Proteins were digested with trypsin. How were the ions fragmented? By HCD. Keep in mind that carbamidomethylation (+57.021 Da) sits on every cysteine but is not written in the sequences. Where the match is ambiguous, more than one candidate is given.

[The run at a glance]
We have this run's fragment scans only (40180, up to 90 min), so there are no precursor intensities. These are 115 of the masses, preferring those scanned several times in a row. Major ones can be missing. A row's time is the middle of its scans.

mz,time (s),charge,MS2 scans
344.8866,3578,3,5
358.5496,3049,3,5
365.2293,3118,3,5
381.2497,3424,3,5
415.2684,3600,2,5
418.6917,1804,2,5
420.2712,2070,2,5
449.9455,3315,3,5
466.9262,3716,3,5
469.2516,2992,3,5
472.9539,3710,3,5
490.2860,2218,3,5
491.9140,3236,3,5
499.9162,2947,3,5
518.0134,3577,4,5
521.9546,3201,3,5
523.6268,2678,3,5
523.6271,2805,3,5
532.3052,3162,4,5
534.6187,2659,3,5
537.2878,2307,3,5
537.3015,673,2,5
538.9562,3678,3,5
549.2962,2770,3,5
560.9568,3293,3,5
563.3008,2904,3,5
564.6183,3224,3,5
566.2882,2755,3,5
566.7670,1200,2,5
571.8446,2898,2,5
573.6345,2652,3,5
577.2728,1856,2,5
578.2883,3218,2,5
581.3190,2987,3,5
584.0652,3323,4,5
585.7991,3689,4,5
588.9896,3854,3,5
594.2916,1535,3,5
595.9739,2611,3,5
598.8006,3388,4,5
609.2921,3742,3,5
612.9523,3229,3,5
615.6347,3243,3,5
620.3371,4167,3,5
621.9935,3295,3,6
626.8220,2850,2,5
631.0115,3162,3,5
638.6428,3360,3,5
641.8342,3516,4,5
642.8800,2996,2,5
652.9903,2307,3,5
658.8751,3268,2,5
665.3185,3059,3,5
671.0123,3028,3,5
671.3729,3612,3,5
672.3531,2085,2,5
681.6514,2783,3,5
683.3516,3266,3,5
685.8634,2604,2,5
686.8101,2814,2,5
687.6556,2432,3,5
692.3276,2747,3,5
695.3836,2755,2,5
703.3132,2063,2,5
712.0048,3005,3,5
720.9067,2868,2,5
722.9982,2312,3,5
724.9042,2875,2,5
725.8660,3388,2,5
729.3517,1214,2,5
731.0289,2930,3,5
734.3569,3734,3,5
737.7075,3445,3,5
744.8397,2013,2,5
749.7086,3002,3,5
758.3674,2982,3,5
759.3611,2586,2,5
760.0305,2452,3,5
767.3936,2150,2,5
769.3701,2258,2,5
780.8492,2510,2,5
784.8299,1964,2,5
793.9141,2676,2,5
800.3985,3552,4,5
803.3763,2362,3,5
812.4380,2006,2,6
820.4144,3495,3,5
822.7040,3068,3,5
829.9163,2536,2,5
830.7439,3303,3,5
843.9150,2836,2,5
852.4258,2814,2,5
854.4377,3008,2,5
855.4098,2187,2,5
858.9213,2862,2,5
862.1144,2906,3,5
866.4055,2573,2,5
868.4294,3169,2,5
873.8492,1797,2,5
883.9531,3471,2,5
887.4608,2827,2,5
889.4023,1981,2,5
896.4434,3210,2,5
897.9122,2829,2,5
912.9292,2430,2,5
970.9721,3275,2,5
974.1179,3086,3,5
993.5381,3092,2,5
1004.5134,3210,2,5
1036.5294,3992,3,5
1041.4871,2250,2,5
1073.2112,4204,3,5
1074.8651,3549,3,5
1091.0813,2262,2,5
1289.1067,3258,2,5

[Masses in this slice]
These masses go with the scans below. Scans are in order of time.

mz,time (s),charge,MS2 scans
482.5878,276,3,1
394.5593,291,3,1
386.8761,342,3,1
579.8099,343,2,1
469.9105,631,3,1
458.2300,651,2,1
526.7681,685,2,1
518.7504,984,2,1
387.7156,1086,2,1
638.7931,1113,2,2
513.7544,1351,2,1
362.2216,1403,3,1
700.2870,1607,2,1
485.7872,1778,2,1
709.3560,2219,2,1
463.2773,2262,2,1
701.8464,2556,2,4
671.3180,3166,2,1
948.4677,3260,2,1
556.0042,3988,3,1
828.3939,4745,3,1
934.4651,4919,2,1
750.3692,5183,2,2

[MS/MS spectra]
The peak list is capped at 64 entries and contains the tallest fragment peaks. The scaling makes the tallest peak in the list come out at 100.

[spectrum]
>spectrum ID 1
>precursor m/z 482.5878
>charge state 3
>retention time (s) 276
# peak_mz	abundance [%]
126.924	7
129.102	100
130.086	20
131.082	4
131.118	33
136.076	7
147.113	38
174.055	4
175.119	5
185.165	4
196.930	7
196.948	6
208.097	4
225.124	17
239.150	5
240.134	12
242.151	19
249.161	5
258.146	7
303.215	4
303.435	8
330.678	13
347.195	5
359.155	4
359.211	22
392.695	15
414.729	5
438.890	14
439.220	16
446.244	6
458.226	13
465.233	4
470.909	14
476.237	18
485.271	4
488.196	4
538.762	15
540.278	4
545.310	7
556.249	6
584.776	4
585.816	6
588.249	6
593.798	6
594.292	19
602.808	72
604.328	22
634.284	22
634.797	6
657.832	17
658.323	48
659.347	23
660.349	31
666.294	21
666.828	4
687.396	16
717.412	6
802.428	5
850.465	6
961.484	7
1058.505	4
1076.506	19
Proposed sequence: LQKDDELKEAEK
Match confidence: 99%
Competing matches: none
What each peak is: 129.102 is y1-H2O; 130.086 is y1-NH3; 147.113 is y1; 225.124 is b2-NH3; 242.151 is b2; 258.146 is y2-H2O; 347.195 is y3; 359.155 is int KDD; 359.211 is y6++; 414.729 is y7-H2O++; 458.226 is y4-H2O; 476.237 is y4; 485.271 is b4; 488.196 is int KDDE; 538.762 is y9++; 593.798 is y10-H2O++; 594.292 is y10-NH3++; 602.808 is y10++; 604.328 is y5; 657.832 is y11-H2O++; 658.323 is y11-NH3++; 666.828 is y11++; 717.412 is y6; 961.484 is y8; 1058.505 is y9-H2O; 1076.506 is y9

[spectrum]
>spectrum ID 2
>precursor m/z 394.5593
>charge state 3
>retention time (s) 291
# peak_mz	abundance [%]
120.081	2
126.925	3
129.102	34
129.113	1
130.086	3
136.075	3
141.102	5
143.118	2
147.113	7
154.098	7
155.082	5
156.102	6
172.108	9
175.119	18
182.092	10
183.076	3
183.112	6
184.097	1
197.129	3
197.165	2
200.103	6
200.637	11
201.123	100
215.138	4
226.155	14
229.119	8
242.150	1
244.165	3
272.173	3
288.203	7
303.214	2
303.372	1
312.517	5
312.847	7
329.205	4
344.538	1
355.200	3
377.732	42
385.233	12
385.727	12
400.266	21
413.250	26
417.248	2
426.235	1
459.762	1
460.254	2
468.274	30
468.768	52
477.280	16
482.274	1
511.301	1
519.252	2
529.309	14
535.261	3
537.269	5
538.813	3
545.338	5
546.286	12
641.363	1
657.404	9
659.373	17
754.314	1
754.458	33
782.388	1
Proposed sequence: DIQAPKEPKR
Match confidence: 99%
Competing matches: none
What each peak is: 129.113 is imm. R; 172.108 is int QA-CO; 175.119 is y1; 200.103 is int QA; 200.637 is y3++; 201.123 is a2; 226.155 is int PK; 229.119 is b2; 242.150 is int IQ; 303.214 is y2; 329.205 is y5++; 355.200 is int PKE; 377.732 is y6++; 400.266 is y3; 413.250 is y7++; 426.235 is int APKE; 468.274 is y8-H2O++; 468.768 is y8-NH3++; 477.280 is y8++; 511.301 is y4-H2O; 529.309 is y4; 657.404 is y5; 754.458 is y6

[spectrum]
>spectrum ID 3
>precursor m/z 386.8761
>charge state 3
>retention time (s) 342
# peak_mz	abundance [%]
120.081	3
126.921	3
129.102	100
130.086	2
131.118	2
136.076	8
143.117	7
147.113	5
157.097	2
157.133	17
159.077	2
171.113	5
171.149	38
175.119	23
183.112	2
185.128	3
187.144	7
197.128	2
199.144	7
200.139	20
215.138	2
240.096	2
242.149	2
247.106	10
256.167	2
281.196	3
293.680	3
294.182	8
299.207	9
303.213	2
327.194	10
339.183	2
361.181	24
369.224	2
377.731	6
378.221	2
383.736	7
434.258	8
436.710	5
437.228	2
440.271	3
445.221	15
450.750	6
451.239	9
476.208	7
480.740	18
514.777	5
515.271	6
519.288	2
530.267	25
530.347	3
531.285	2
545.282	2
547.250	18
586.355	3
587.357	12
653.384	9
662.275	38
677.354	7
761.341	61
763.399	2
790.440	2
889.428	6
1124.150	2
Proposed sequence: VVAKVDADGER
Match confidence: 99%
Competing matches: none
What each peak is: 143.117 is int VA-CO; 171.113 is int VA; 171.149 is a2; 175.119 is y1; 199.144 is b2; 200.139 is int AK; 299.207 is int VAK; 361.181 is y3; 436.710 is y8-NH3++; 445.221 is y8++; 476.208 is y4; 480.740 is y9++; 530.267 is y10++; 547.250 is y5; 662.275 is y6; 761.341 is y7; 889.428 is y8

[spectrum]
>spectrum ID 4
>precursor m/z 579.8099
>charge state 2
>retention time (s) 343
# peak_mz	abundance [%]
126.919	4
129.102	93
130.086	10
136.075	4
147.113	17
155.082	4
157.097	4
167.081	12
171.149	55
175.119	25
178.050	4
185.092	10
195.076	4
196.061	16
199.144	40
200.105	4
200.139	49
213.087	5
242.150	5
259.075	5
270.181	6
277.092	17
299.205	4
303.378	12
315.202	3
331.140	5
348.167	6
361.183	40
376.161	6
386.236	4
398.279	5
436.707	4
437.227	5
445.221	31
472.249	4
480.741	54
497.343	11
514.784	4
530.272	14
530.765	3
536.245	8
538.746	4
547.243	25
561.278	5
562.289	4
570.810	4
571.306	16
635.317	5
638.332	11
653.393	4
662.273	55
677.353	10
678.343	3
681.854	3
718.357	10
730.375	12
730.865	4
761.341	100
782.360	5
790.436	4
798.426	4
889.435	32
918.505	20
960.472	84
The same neutral mass as scan 3, in a different charge state and at about the same time. Recurring here: that scan's y3, y5, y6, y7, y8, y8++, y9++ and y10++.
Proposed sequence: VVAKVDADGER
Match confidence: 99%
Competing matches: none
What each peak is: 171.149 is a2; 175.119 is y1; 199.144 is b2; 200.139 is int AK; 270.181 is b3; 299.205 is int VAK; 361.183 is y3; 398.279 is b4; 436.707 is y8-NH3++; 445.221 is y8++; 480.741 is y9++; 497.343 is b5; 530.272 is y10++; 547.243 is y5; 570.810 is p-H2O++; 662.273 is y6; 761.341 is y7; 798.426 is b8; 889.435 is y8; 960.472 is y9

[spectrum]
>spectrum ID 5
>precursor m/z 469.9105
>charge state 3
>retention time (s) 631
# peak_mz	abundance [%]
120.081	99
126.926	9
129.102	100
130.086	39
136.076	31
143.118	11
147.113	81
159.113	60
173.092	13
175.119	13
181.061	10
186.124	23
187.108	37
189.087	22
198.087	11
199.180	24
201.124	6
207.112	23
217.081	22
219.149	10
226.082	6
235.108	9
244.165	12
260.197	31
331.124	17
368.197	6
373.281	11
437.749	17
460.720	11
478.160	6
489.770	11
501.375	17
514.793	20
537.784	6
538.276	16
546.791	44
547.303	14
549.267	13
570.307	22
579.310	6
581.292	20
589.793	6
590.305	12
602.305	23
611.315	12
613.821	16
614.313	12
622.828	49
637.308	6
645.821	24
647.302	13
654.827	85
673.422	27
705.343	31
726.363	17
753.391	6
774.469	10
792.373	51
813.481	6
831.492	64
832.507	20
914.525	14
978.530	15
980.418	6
Proposed sequence: VSENM[Oxidation]GTGDKLLK
Match confidence: 99%
Competing matches: none
What each peak is: 129.102 is y1-H2O; 130.086 is y1-NH3; 147.113 is y1; 159.113 is a2; 187.108 is b2; 189.087 is int SE-CO; 217.081 is int SE; 260.197 is y2; 331.124 is int SEN; 373.281 is y3; 478.160 is int SENM[Oxidation]; 489.770 is y9++; 501.375 is y4; 514.793 is y10-CH4SO++; 537.784 is y10-H2O++; 538.276 is y10-NH3++; 546.791 is y10++; 579.310 is y11-CH4SO++; 602.305 is y11-H2O++; 611.315 is y11++; 622.828 is y12-CH4SO++; 645.821 is y12-H2O++; 654.827 is y12++; 673.422 is y6; 774.469 is y7; 813.481 is y8-H2O; 831.492 is y8; 914.525 is y9-CH4SO; 978.530 is y9

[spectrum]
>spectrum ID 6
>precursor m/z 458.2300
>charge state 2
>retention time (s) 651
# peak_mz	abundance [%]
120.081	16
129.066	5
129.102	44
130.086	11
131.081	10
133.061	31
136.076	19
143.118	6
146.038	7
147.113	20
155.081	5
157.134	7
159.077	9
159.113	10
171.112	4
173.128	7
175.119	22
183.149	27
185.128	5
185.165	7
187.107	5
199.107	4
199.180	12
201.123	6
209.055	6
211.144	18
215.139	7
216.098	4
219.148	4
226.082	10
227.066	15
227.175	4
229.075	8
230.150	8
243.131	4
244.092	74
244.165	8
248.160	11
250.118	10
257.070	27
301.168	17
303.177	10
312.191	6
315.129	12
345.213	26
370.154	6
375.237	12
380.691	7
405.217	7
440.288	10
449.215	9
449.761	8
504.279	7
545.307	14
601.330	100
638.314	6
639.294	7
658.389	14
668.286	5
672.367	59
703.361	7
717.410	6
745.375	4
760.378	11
Proposed sequence: DQAPESLR
Match confidence: 80%
Competing matches: none
What each peak is: 175.119 is y1; 216.098 is a2; 226.082 is b2-H2O; 227.066 is b2-NH3; 244.092 is b2; 301.168 is y5++; 315.129 is b3; 375.237 is y3; 504.279 is y4; 601.330 is y5; 672.367 is y6

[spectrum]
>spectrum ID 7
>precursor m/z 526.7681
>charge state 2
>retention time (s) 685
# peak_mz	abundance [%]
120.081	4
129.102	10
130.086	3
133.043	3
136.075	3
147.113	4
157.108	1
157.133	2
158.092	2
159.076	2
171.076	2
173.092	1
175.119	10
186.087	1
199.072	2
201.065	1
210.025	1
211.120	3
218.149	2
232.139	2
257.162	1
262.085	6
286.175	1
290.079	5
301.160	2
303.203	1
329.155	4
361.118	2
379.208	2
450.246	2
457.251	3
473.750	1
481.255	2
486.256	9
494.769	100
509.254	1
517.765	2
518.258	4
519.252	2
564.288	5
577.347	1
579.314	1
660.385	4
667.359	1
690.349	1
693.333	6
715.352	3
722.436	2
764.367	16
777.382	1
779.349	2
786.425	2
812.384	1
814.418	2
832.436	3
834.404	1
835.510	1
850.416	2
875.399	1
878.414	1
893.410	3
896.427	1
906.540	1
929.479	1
Proposed sequence: RGDM[Oxidation]VGFVR
Match confidence: 90%
Competing matches: none
What each peak is: 120.081 is imm. F; 157.108 is y1-H2O; 158.092 is y1-NH3; 175.119 is y1; 257.162 is y2-NH3; 301.160 is a3; 329.155 is b3; 494.769 is p-CH4SO++; 517.765 is p-H2O++; 518.258 is p-NH3++; 577.347 is y5; 660.385 is y6-CH4SO; 715.352 is b7-CH4SO; 779.349 is b7; 814.418 is b8-CH4SO; 850.416 is a8; 878.414 is b8; 896.427 is y8
Another precursor seems to contribute: CEAENAFGR (2+), giving 232.139 is y2; 290.079 is b2; 361.118 is b3; 379.208 is y3; 450.246 is y4; 564.288 is y5; 693.333 is y6; 764.367 is y7; 893.410 is y8

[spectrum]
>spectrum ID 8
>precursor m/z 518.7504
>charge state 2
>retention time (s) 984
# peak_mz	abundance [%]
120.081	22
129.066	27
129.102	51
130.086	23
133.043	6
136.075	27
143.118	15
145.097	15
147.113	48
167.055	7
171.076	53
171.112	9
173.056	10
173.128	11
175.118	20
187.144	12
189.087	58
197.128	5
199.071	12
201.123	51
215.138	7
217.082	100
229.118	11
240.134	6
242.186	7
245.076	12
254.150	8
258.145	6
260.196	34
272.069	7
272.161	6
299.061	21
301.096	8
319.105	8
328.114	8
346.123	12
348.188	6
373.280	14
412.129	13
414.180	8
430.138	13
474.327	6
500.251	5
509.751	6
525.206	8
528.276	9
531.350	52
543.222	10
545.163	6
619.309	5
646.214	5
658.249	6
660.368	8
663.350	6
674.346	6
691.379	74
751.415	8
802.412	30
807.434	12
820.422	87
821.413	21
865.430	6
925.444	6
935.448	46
Proposed sequence: TDECGTILK
Match confidence: 99%
Competing matches: none
What each peak is: 129.102 is y1-H2O; 130.086 is y1-NH3; 133.043 is imm. C(cam); 147.113 is y1; 187.144 is int TI-CO; 189.087 is a2; 197.128 is int TI-H2O; 199.071 is b2-H2O; 215.138 is int TI; 217.082 is b2; 242.186 is y2-H2O; 245.076 is int DE; 254.150 is int GTI-H2O; 260.196 is y2; 272.161 is int GTI; 301.096 is int CGT-H2O; 319.105 is int CGT; 328.114 is b3-H2O; 346.123 is b3; 373.280 is y3; 474.327 is y4; 509.751 is p-H2O++; 531.350 is y5; 545.163 is b5-H2O; 646.214 is b6-H2O; 674.346 is y6-NH3; 691.379 is y6; 802.412 is y7-H2O; 820.422 is y7; 935.448 is y8

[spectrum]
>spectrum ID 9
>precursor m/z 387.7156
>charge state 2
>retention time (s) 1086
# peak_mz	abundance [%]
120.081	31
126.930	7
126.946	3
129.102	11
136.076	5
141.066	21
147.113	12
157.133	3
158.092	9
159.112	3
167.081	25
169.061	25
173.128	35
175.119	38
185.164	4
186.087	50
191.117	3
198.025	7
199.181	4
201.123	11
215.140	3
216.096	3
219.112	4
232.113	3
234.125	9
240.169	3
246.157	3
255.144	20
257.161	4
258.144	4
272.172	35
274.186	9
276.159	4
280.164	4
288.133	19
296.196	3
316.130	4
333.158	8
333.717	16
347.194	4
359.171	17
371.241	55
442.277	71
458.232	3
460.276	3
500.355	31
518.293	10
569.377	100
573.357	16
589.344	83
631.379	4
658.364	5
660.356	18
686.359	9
Proposed sequence: ANFAVPR
Match confidence: 98%
Competing matches: none
What each peak is: 120.081 is imm. F; 158.092 is a2; 169.061 is b2-NH3; 175.119 is y1; 186.087 is b2; 191.117 is int FA-CO; 219.112 is int FA; 255.144 is y2-NH3; 272.172 is y2; 316.130 is b3-NH3; 333.158 is b3; 371.241 is y3; 442.277 is y4; 589.344 is y5; 686.359 is y6-NH3

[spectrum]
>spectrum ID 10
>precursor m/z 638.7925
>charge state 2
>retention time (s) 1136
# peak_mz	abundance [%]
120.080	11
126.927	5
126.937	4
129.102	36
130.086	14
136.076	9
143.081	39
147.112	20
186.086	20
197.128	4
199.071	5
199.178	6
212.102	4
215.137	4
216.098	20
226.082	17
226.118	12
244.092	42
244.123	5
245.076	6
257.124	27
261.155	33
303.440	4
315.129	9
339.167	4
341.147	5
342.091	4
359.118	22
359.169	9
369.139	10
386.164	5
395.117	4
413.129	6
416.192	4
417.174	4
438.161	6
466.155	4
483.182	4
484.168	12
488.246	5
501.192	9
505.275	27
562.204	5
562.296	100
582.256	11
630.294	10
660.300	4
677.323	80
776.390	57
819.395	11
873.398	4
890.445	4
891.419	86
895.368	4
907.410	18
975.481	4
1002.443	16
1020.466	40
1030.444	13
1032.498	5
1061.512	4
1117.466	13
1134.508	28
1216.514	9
Proposed sequence: AANEDVDGPFNK
Match confidence: 99%
Competing matches: none
What each peak is: 120.080 is imm. F; 129.102 is y1-H2O; 130.086 is y1-NH3; 143.081 is b2; 147.112 is y1; 186.086 is int AN; 216.098 is int NE-CO; 226.082 is int NE-H2O; 244.092 is int NE; 245.076 is int ED; 257.124 is b3; 261.155 is y2; 315.129 is int ANE; 339.167 is y6++; 359.118 is int NED; 359.169 is int PFN; 369.139 is b4-NH3; 386.164 is b4; 416.192 is int GPFN; 417.174 is int DGPF; 483.182 is b5-H2O; 484.168 is b5-NH3; 488.246 is y4-NH3; 501.192 is b5; 505.275 is y4; 562.296 is y5; 660.300 is y6-NH3; 677.323 is y6; 776.390 is y7; 891.419 is y8; 1002.443 is y9-H2O; 1020.466 is y9; 1117.466 is y10-NH3; 1134.508 is y10

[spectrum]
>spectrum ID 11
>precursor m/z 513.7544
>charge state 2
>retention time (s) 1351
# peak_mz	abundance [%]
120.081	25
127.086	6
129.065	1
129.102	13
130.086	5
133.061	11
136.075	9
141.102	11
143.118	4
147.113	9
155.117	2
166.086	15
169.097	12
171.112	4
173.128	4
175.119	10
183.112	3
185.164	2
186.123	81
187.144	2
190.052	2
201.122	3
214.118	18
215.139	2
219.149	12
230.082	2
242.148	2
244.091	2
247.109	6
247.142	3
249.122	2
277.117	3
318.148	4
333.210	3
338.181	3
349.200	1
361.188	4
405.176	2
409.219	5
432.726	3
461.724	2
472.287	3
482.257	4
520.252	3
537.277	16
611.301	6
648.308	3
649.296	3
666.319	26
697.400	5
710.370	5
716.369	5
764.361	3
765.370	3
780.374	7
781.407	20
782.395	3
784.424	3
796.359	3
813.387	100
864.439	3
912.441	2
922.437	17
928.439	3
Proposed sequence: NVFEQAYR
Match confidence: 99%
Competing matches: none
What each peak is: 120.081 is imm. F; 136.075 is imm. Y; 175.119 is y1; 186.123 is a2; 214.118 is b2; 219.149 is int VF-CO; 247.142 is int VF; 249.122 is int FE-CO; 277.117 is int FE; 338.181 is y2; 361.188 is b3; 405.176 is int FEQ; 409.219 is y3; 520.252 is y4-NH3; 537.277 is y4; 648.308 is y5-H2O; 649.296 is y5-NH3; 666.319 is y5; 796.359 is y6-NH3; 813.387 is y6
Another precursor seems to contribute: VM[Oxidation]AVYDSVK (2+), giving 147.113 is y1; 247.109 is b2; 318.148 is b3; 333.210 is y3; 611.301 is y5; 710.370 is y6; 781.407 is y7; 928.439 is y8

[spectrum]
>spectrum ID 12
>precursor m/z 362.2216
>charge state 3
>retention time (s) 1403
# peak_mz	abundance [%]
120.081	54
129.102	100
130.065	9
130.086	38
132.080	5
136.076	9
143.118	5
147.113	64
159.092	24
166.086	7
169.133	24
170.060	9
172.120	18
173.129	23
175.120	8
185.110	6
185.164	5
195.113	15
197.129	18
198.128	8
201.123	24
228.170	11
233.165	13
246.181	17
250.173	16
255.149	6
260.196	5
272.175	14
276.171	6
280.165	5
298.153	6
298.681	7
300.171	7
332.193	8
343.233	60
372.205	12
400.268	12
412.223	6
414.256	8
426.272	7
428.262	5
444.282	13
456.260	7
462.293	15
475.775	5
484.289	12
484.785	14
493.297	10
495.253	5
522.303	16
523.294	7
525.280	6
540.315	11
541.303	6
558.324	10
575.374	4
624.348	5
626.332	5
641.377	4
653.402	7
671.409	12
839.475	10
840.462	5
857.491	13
Proposed sequence: VKWLNTPVK
Match confidence: 99%
Competing matches: none
What each peak is: 129.102 is y1-H2O; 130.086 is y1-NH3; 147.113 is y1; 159.092 is imm. W; 169.133 is int PV-CO; 172.120 is y3++; 197.129 is int PV; 228.170 is b2; 246.181 is y2; 272.175 is int WL-CO; 300.171 is int WL; 343.233 is y3; 426.272 is y4-H2O; 428.262 is int KWL; 444.282 is y4; 484.289 is y8-H2O++; 484.785 is y8-NH3++; 493.297 is y8++; 540.315 is y5-H2O; 541.303 is y5-NH3; 558.324 is y5; 624.348 is b5-NH3; 641.377 is b5; 653.402 is y6-H2O; 671.409 is y6; 839.475 is b7; 840.462 is y7-NH3; 857.491 is y7

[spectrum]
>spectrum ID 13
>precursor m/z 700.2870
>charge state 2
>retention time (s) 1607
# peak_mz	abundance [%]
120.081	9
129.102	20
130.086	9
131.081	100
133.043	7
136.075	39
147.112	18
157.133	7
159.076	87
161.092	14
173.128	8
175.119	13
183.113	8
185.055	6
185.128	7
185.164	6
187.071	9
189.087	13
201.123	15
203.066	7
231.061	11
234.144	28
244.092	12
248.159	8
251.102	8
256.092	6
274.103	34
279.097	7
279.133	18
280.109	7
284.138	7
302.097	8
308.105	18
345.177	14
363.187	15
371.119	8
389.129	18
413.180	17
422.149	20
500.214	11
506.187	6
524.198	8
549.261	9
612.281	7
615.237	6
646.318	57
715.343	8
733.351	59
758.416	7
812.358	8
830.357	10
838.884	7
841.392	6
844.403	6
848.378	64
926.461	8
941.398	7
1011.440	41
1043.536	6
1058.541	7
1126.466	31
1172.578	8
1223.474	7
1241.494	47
Proposed sequence: SADDYDSPWESK
Match confidence: 99%
Competing matches: none
What each peak is: 129.102 is y1-H2O; 130.086 is y1-NH3; 131.081 is a2; 136.075 is imm. Y; 147.112 is y1; 159.076 is b2; 185.055 is int DS-H2O; 187.071 is int AD; 203.066 is int DS; 231.061 is int DD; 234.144 is y2; 251.102 is int DY-CO; 256.092 is b3-H2O; 274.103 is b3; 279.097 is int DY; 284.138 is int PW; 302.097 is int ADD; 345.177 is y3-H2O; 363.187 is y3; 371.119 is b4-H2O; 389.129 is b4; 413.180 is int PWE; 500.214 is int SPWE; 549.261 is y4; 646.318 is y5; 715.343 is y6-H2O; 733.351 is y6; 848.378 is y7; 1011.440 is y8; 1126.466 is y9; 1223.474 is y10-H2O; 1241.494 is y10

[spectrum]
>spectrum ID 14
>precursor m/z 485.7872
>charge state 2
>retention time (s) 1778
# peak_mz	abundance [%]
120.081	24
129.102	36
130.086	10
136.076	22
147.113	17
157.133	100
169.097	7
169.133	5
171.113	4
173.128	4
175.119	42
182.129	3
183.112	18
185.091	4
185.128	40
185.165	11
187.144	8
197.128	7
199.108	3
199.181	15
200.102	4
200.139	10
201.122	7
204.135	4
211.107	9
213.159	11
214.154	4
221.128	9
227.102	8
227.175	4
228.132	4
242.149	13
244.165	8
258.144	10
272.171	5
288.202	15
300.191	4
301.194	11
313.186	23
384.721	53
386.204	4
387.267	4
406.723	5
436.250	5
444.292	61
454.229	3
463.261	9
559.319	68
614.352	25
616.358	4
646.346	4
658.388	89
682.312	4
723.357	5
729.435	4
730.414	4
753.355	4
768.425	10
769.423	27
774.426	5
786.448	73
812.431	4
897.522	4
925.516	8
Proposed sequence: ALQVDGVIR
Match confidence: 99%
Competing matches: none
What each peak is: 157.133 is a2; 175.119 is y1; 185.128 is b2; 185.165 is int VI-CO; 200.139 is int QV-CO; 213.159 is int VI; 214.154 is int LQ-CO; 228.132 is int QV; 242.149 is int LQ; 288.202 is y2; 313.186 is b3; 384.721 is y7-H2O++; 387.267 is y3; 444.292 is y4; 559.319 is y5; 658.388 is y6; 769.423 is y7-NH3; 786.448 is y7

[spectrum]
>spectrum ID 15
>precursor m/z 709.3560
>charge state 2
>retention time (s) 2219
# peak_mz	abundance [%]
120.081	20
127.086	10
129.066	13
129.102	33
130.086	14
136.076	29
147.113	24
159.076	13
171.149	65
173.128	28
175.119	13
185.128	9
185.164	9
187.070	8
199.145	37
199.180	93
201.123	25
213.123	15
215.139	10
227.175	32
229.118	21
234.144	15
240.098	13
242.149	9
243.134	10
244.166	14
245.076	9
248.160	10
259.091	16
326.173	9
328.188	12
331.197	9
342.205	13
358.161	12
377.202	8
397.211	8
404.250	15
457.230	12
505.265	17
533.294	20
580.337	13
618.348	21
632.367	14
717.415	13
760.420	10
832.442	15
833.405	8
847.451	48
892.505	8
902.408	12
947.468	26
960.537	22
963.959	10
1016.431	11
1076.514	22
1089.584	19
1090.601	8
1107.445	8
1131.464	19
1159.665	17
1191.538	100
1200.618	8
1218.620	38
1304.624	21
Proposed sequence: ILDEDDVLQETK
Match confidence: 99%
Competing matches: none
What each peak is: 129.102 is y1-H2O; 130.086 is y1-NH3; 147.113 is y1; 199.180 is a2; 227.175 is b2; 248.160 is y2; 328.188 is int DVL; 342.205 is b3; 358.161 is int LDE; 377.202 is y3; 505.265 is y4; 618.348 is y5; 717.415 is y6; 832.442 is y7; 947.468 is y8; 1076.514 is y9; 1191.538 is y10; 1304.624 is y11

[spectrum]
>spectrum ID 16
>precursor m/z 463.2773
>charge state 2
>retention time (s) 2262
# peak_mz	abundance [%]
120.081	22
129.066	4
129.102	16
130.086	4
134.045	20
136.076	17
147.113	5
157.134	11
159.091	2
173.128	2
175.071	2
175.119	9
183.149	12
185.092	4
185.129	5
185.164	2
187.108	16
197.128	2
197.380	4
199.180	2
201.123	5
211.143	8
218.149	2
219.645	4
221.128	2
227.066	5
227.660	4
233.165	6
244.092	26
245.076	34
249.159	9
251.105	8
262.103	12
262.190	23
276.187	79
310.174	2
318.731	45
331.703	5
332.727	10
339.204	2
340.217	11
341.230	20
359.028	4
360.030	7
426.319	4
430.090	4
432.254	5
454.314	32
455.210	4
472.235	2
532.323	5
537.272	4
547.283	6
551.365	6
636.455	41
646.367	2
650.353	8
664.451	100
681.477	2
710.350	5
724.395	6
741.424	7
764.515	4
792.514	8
Proposed sequence: ALRLPLQD
Match confidence: 98%
Competing matches: none
What each peak is: 134.045 is y1; 157.134 is a2; 183.149 is int LP-CO; 185.129 is b2; 211.143 is int LP; 227.660 is b4++; 244.092 is y2-H2O; 245.076 is y2-NH3; 262.103 is y2; 276.187 is b5++; 332.727 is b6++; 339.204 is int PLQ; 341.230 is b3; 426.319 is a4; 454.314 is b4; 455.210 is y4-NH3; 472.235 is y4; 551.365 is b5; 636.455 is a6; 664.451 is b6; 724.395 is y6-NH3; 741.424 is y6; 764.515 is a7; 792.514 is b7

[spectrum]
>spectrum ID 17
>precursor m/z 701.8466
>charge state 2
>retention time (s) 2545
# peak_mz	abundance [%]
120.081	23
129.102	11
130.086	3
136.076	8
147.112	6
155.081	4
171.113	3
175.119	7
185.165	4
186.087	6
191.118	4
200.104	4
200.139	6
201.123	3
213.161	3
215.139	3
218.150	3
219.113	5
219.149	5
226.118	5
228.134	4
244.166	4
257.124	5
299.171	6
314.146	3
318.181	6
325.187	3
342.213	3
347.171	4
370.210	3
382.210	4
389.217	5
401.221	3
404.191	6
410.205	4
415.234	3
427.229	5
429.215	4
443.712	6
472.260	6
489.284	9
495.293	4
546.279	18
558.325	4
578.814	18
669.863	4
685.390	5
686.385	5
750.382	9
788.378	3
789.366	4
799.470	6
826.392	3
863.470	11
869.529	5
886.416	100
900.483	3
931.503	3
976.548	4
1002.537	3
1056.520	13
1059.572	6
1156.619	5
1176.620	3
Proposed sequence: FAQGLPGADGAWGR
Match confidence: 99%
Competing matches: none
What each peak is: 120.081 is imm. F; 155.081 is int PG; 171.113 is int GL; 175.119 is y1; 186.087 is int QG; 191.118 is a2; 200.104 is int AQ; 219.113 is b2; 226.118 is int PGA; 257.124 is int AQG; 299.171 is int QGL; 325.187 is int GLPG; 347.171 is b3; 370.210 is int AQGL; 404.191 is b4; 443.712 is y9++; 546.279 is y5; 789.366 is y8; 886.416 is y9; 1056.520 is y11

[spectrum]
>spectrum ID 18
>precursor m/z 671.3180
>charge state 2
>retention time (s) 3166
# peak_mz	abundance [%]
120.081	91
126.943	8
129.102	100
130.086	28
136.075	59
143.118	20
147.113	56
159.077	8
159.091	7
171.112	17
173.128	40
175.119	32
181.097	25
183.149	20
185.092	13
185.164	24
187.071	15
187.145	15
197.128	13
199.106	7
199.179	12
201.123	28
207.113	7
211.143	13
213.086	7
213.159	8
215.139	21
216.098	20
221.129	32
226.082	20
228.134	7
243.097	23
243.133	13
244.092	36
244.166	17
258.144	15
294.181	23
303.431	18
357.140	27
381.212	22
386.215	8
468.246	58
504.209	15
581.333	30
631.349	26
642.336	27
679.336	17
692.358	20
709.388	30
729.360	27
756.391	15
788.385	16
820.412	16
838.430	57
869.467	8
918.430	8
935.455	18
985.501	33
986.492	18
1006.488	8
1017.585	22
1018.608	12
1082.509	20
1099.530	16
Proposed sequence: [Acetyl]-AENFEQISSFK
Match confidence: 99%
Competing matches: none
What each peak is: 120.081 is imm. F; 129.102 is y1-H2O; 130.086 is y1-NH3; 147.113 is y1; 243.097 is b2; 294.181 is y2; 357.140 is b3; 381.212 is y3; 468.246 is y4; 504.209 is b4; 581.333 is y5; 692.358 is y6-NH3; 709.388 is y6; 820.412 is y7-H2O; 838.430 is y7; 985.501 is y8; 1082.509 is y9-NH3

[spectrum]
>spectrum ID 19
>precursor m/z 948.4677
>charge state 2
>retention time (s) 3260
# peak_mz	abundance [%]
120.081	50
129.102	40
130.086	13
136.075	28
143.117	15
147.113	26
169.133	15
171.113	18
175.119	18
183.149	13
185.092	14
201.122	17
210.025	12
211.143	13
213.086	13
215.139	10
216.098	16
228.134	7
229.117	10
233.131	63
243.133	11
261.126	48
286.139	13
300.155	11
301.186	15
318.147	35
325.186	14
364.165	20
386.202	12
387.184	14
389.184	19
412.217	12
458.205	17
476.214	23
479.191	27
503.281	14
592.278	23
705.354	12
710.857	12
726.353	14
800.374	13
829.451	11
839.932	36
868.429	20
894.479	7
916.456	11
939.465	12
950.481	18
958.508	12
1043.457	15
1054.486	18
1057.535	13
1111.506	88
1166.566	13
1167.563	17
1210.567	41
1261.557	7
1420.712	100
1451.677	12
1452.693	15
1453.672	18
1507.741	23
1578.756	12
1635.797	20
Proposed sequence: M[Oxidation]IGASPIVGGEYIIDCGK
Match confidence: 99%
Competing matches: none
What each peak is: 129.102 is y1-H2O; 130.086 is y1-NH3; 136.075 is imm. Y; 143.117 is int IG-CO; 147.113 is y1; 171.113 is int IG; 183.149 is int PI-CO; 185.092 is int SP; 201.122 is int ID-CO; 211.143 is int PI; 216.098 is int GAS; 229.117 is int ID; 233.131 is a2; 261.126 is b2; 318.147 is b3; 325.186 is b4-CH4SO; 364.165 is y3; 389.184 is b4; 412.217 is b5-CH4SO; 458.205 is b5-H2O; 476.214 is b5; 479.191 is y4; 592.278 is y5; 705.354 is y6; 710.857 is y13++; 868.429 is y7; 939.465 is p-H2O++; 1054.486 is y9; 1111.506 is y10; 1210.567 is y11; 1420.712 is y13; 1507.741 is y14; 1635.797 is y16

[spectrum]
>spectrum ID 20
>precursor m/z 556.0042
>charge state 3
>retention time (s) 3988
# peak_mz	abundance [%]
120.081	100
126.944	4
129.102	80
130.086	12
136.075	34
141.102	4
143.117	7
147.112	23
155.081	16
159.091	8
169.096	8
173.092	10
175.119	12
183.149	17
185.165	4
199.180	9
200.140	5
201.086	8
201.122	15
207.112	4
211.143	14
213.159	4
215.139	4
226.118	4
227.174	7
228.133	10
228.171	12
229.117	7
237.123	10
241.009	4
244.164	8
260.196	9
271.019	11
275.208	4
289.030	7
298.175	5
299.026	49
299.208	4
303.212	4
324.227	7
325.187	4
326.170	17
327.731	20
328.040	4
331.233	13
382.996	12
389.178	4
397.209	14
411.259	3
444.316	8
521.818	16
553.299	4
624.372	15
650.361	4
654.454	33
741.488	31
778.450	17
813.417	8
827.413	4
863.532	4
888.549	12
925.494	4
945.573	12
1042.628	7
Proposed sequence: VKAPLDPGFSPLILAK
Match confidence: 99%
Competing matches: none
What each peak is: 120.081 is imm. F; 129.102 is y1-H2O; 130.086 is y1-NH3; 141.102 is b3-H2O++; 147.112 is y1; 155.081 is int PG; 169.096 is int AP; 199.180 is int LI-CO; 200.140 is y2-H2O; 201.122 is y2-NH3; 211.143 is b2-NH3; 227.174 is int LI; 228.171 is b2; 229.117 is int LD; 298.175 is int SPL; 299.208 is b3; 324.227 is int PLI; 326.170 is int PLD; 327.731 is y6++; 331.233 is y3; 397.209 is int APLD; 411.259 is int SPLI; 444.316 is y4; 521.818 is y10++; 624.372 is b6; 654.454 is y6; 741.488 is y7; 778.450 is b8; 888.549 is y8; 945.573 is y9; 1042.628 is y10

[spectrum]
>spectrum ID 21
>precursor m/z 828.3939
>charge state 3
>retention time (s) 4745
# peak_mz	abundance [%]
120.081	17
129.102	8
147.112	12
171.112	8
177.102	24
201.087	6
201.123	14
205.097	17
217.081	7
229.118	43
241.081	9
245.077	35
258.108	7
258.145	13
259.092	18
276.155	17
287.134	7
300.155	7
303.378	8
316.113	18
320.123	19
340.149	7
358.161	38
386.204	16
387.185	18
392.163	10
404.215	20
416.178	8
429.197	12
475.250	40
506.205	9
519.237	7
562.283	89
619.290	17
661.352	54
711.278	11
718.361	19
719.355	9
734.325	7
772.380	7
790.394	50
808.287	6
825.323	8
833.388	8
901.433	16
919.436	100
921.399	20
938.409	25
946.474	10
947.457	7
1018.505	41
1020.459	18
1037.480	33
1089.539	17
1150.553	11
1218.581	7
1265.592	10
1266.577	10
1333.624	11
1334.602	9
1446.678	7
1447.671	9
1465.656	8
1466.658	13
Proposed sequence: GFDPFM[Oxidation]NLVLDEAVEEVSAQEK
Match confidence: 99%
Competing matches: none
What each peak is: 120.081 is imm. F; 129.102 is y1-H2O; 147.112 is y1; 171.112 is int AV; 177.102 is a2; 201.087 is int EA; 201.123 is int LD-CO; 205.097 is b2; 217.081 is int DE-CO; 229.118 is int LD; 241.081 is int EE-H2O; 245.077 is int DE; 258.108 is int QE; 258.145 is y2-H2O; 259.092 is int EE; 276.155 is y2; 287.134 is int SAQ; 300.155 is int EAV; 316.113 is int DEA; 320.123 is b3; 340.149 is int LDE-H2O; 358.161 is int LDE; 386.204 is y3-H2O; 387.185 is y3-NH3; 392.163 is int PFM[Oxidation]; 404.215 is y3; 416.178 is int SAQE; 429.197 is int LDEA; 475.250 is y4; 506.205 is int PFM[Oxidation]N; 562.283 is y5; 619.290 is int PFM[Oxidation]NL; 661.352 is y6; 711.278 is b6; 718.361 is int PFM[Oxidation]NLV; 772.380 is y7-H2O; 790.394 is y7; 808.287 is b7-NH3; 825.323 is b7; 901.433 is y8-H2O; 919.436 is y8; 938.409 is b8; 1018.505 is y9; 1020.459 is b9-NH3; 1037.480 is b9; 1089.539 is y10; 1150.553 is b10; 1218.581 is y11; 1265.592 is b11; 1333.624 is y12; 1446.678 is y13; 1447.671 is b13-H2O; 1465.656 is b13; 1466.658 is b13 iso1

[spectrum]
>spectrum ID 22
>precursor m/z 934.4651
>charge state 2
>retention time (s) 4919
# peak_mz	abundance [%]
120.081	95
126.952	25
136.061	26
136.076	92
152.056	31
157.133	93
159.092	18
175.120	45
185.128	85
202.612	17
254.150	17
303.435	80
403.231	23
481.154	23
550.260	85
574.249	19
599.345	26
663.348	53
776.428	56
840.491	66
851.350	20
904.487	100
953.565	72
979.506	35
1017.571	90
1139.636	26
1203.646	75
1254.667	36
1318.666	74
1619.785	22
Proposed sequence: ALSDYDWLQLLM[Oxidation]IDR
Match confidence: 99%
Competing matches: none
What each peak is: 136.076 is imm. Y; 157.133 is a2; 159.092 is imm. W; 175.120 is y1; 185.128 is b2; 254.150 is b3-H2O; 403.231 is y3; 481.154 is int SDYD; 550.260 is b5; 599.345 is y5-CH4SO; 663.348 is y5; 776.428 is y6; 840.491 is y7-CH4SO; 851.350 is b7; 904.487 is y7; 1017.571 is y8; 1203.646 is y9; 1318.666 is b11

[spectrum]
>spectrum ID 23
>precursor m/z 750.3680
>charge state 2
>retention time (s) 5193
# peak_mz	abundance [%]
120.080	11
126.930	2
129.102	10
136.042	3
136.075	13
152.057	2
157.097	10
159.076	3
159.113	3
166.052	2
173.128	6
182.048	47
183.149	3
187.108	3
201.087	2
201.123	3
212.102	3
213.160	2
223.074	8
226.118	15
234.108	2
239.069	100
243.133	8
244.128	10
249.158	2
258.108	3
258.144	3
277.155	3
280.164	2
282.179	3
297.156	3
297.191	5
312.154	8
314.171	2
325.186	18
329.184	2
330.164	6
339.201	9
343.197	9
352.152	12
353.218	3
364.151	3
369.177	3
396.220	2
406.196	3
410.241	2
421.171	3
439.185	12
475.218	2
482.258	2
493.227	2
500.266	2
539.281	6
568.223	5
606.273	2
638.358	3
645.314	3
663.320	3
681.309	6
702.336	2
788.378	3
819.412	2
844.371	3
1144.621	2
Proposed sequence: not identified

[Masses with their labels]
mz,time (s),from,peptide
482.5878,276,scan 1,LQKDDELKEAEK
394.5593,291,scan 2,DIQAPKEPKR
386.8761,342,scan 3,VVAKVDADGER
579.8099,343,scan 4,VVAKVDADGER
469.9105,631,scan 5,VSENM[Oxidation]GTGDKLLK
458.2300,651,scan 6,DQAPESLR (uncertain)
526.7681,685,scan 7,RGDM[Oxidation]VGFVR
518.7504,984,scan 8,TDECGTILK
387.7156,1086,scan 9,ANFAVPR
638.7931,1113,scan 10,AANEDVDGPFNK
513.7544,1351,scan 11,NVFEQAYR
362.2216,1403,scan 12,VKWLNTPVK
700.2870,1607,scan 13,SADDYDSPWESK
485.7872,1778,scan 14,ALQVDGVIR
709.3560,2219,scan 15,ILDEDDVLQETK
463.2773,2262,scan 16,ALRLPLQD
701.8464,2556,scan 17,FAQGLPGADGAWGR
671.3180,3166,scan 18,[Acetyl]-AENFEQISSFK
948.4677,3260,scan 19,M[Oxidation]IGASPIVGGEYIIDCGK
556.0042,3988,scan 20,VKAPLDPGFSPLILAK
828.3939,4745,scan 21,GFDPFM[Oxidation]NLVLDEAVEEVSAQEK
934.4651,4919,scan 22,ALSDYDWLQLLM[Oxidation]IDR
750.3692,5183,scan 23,no label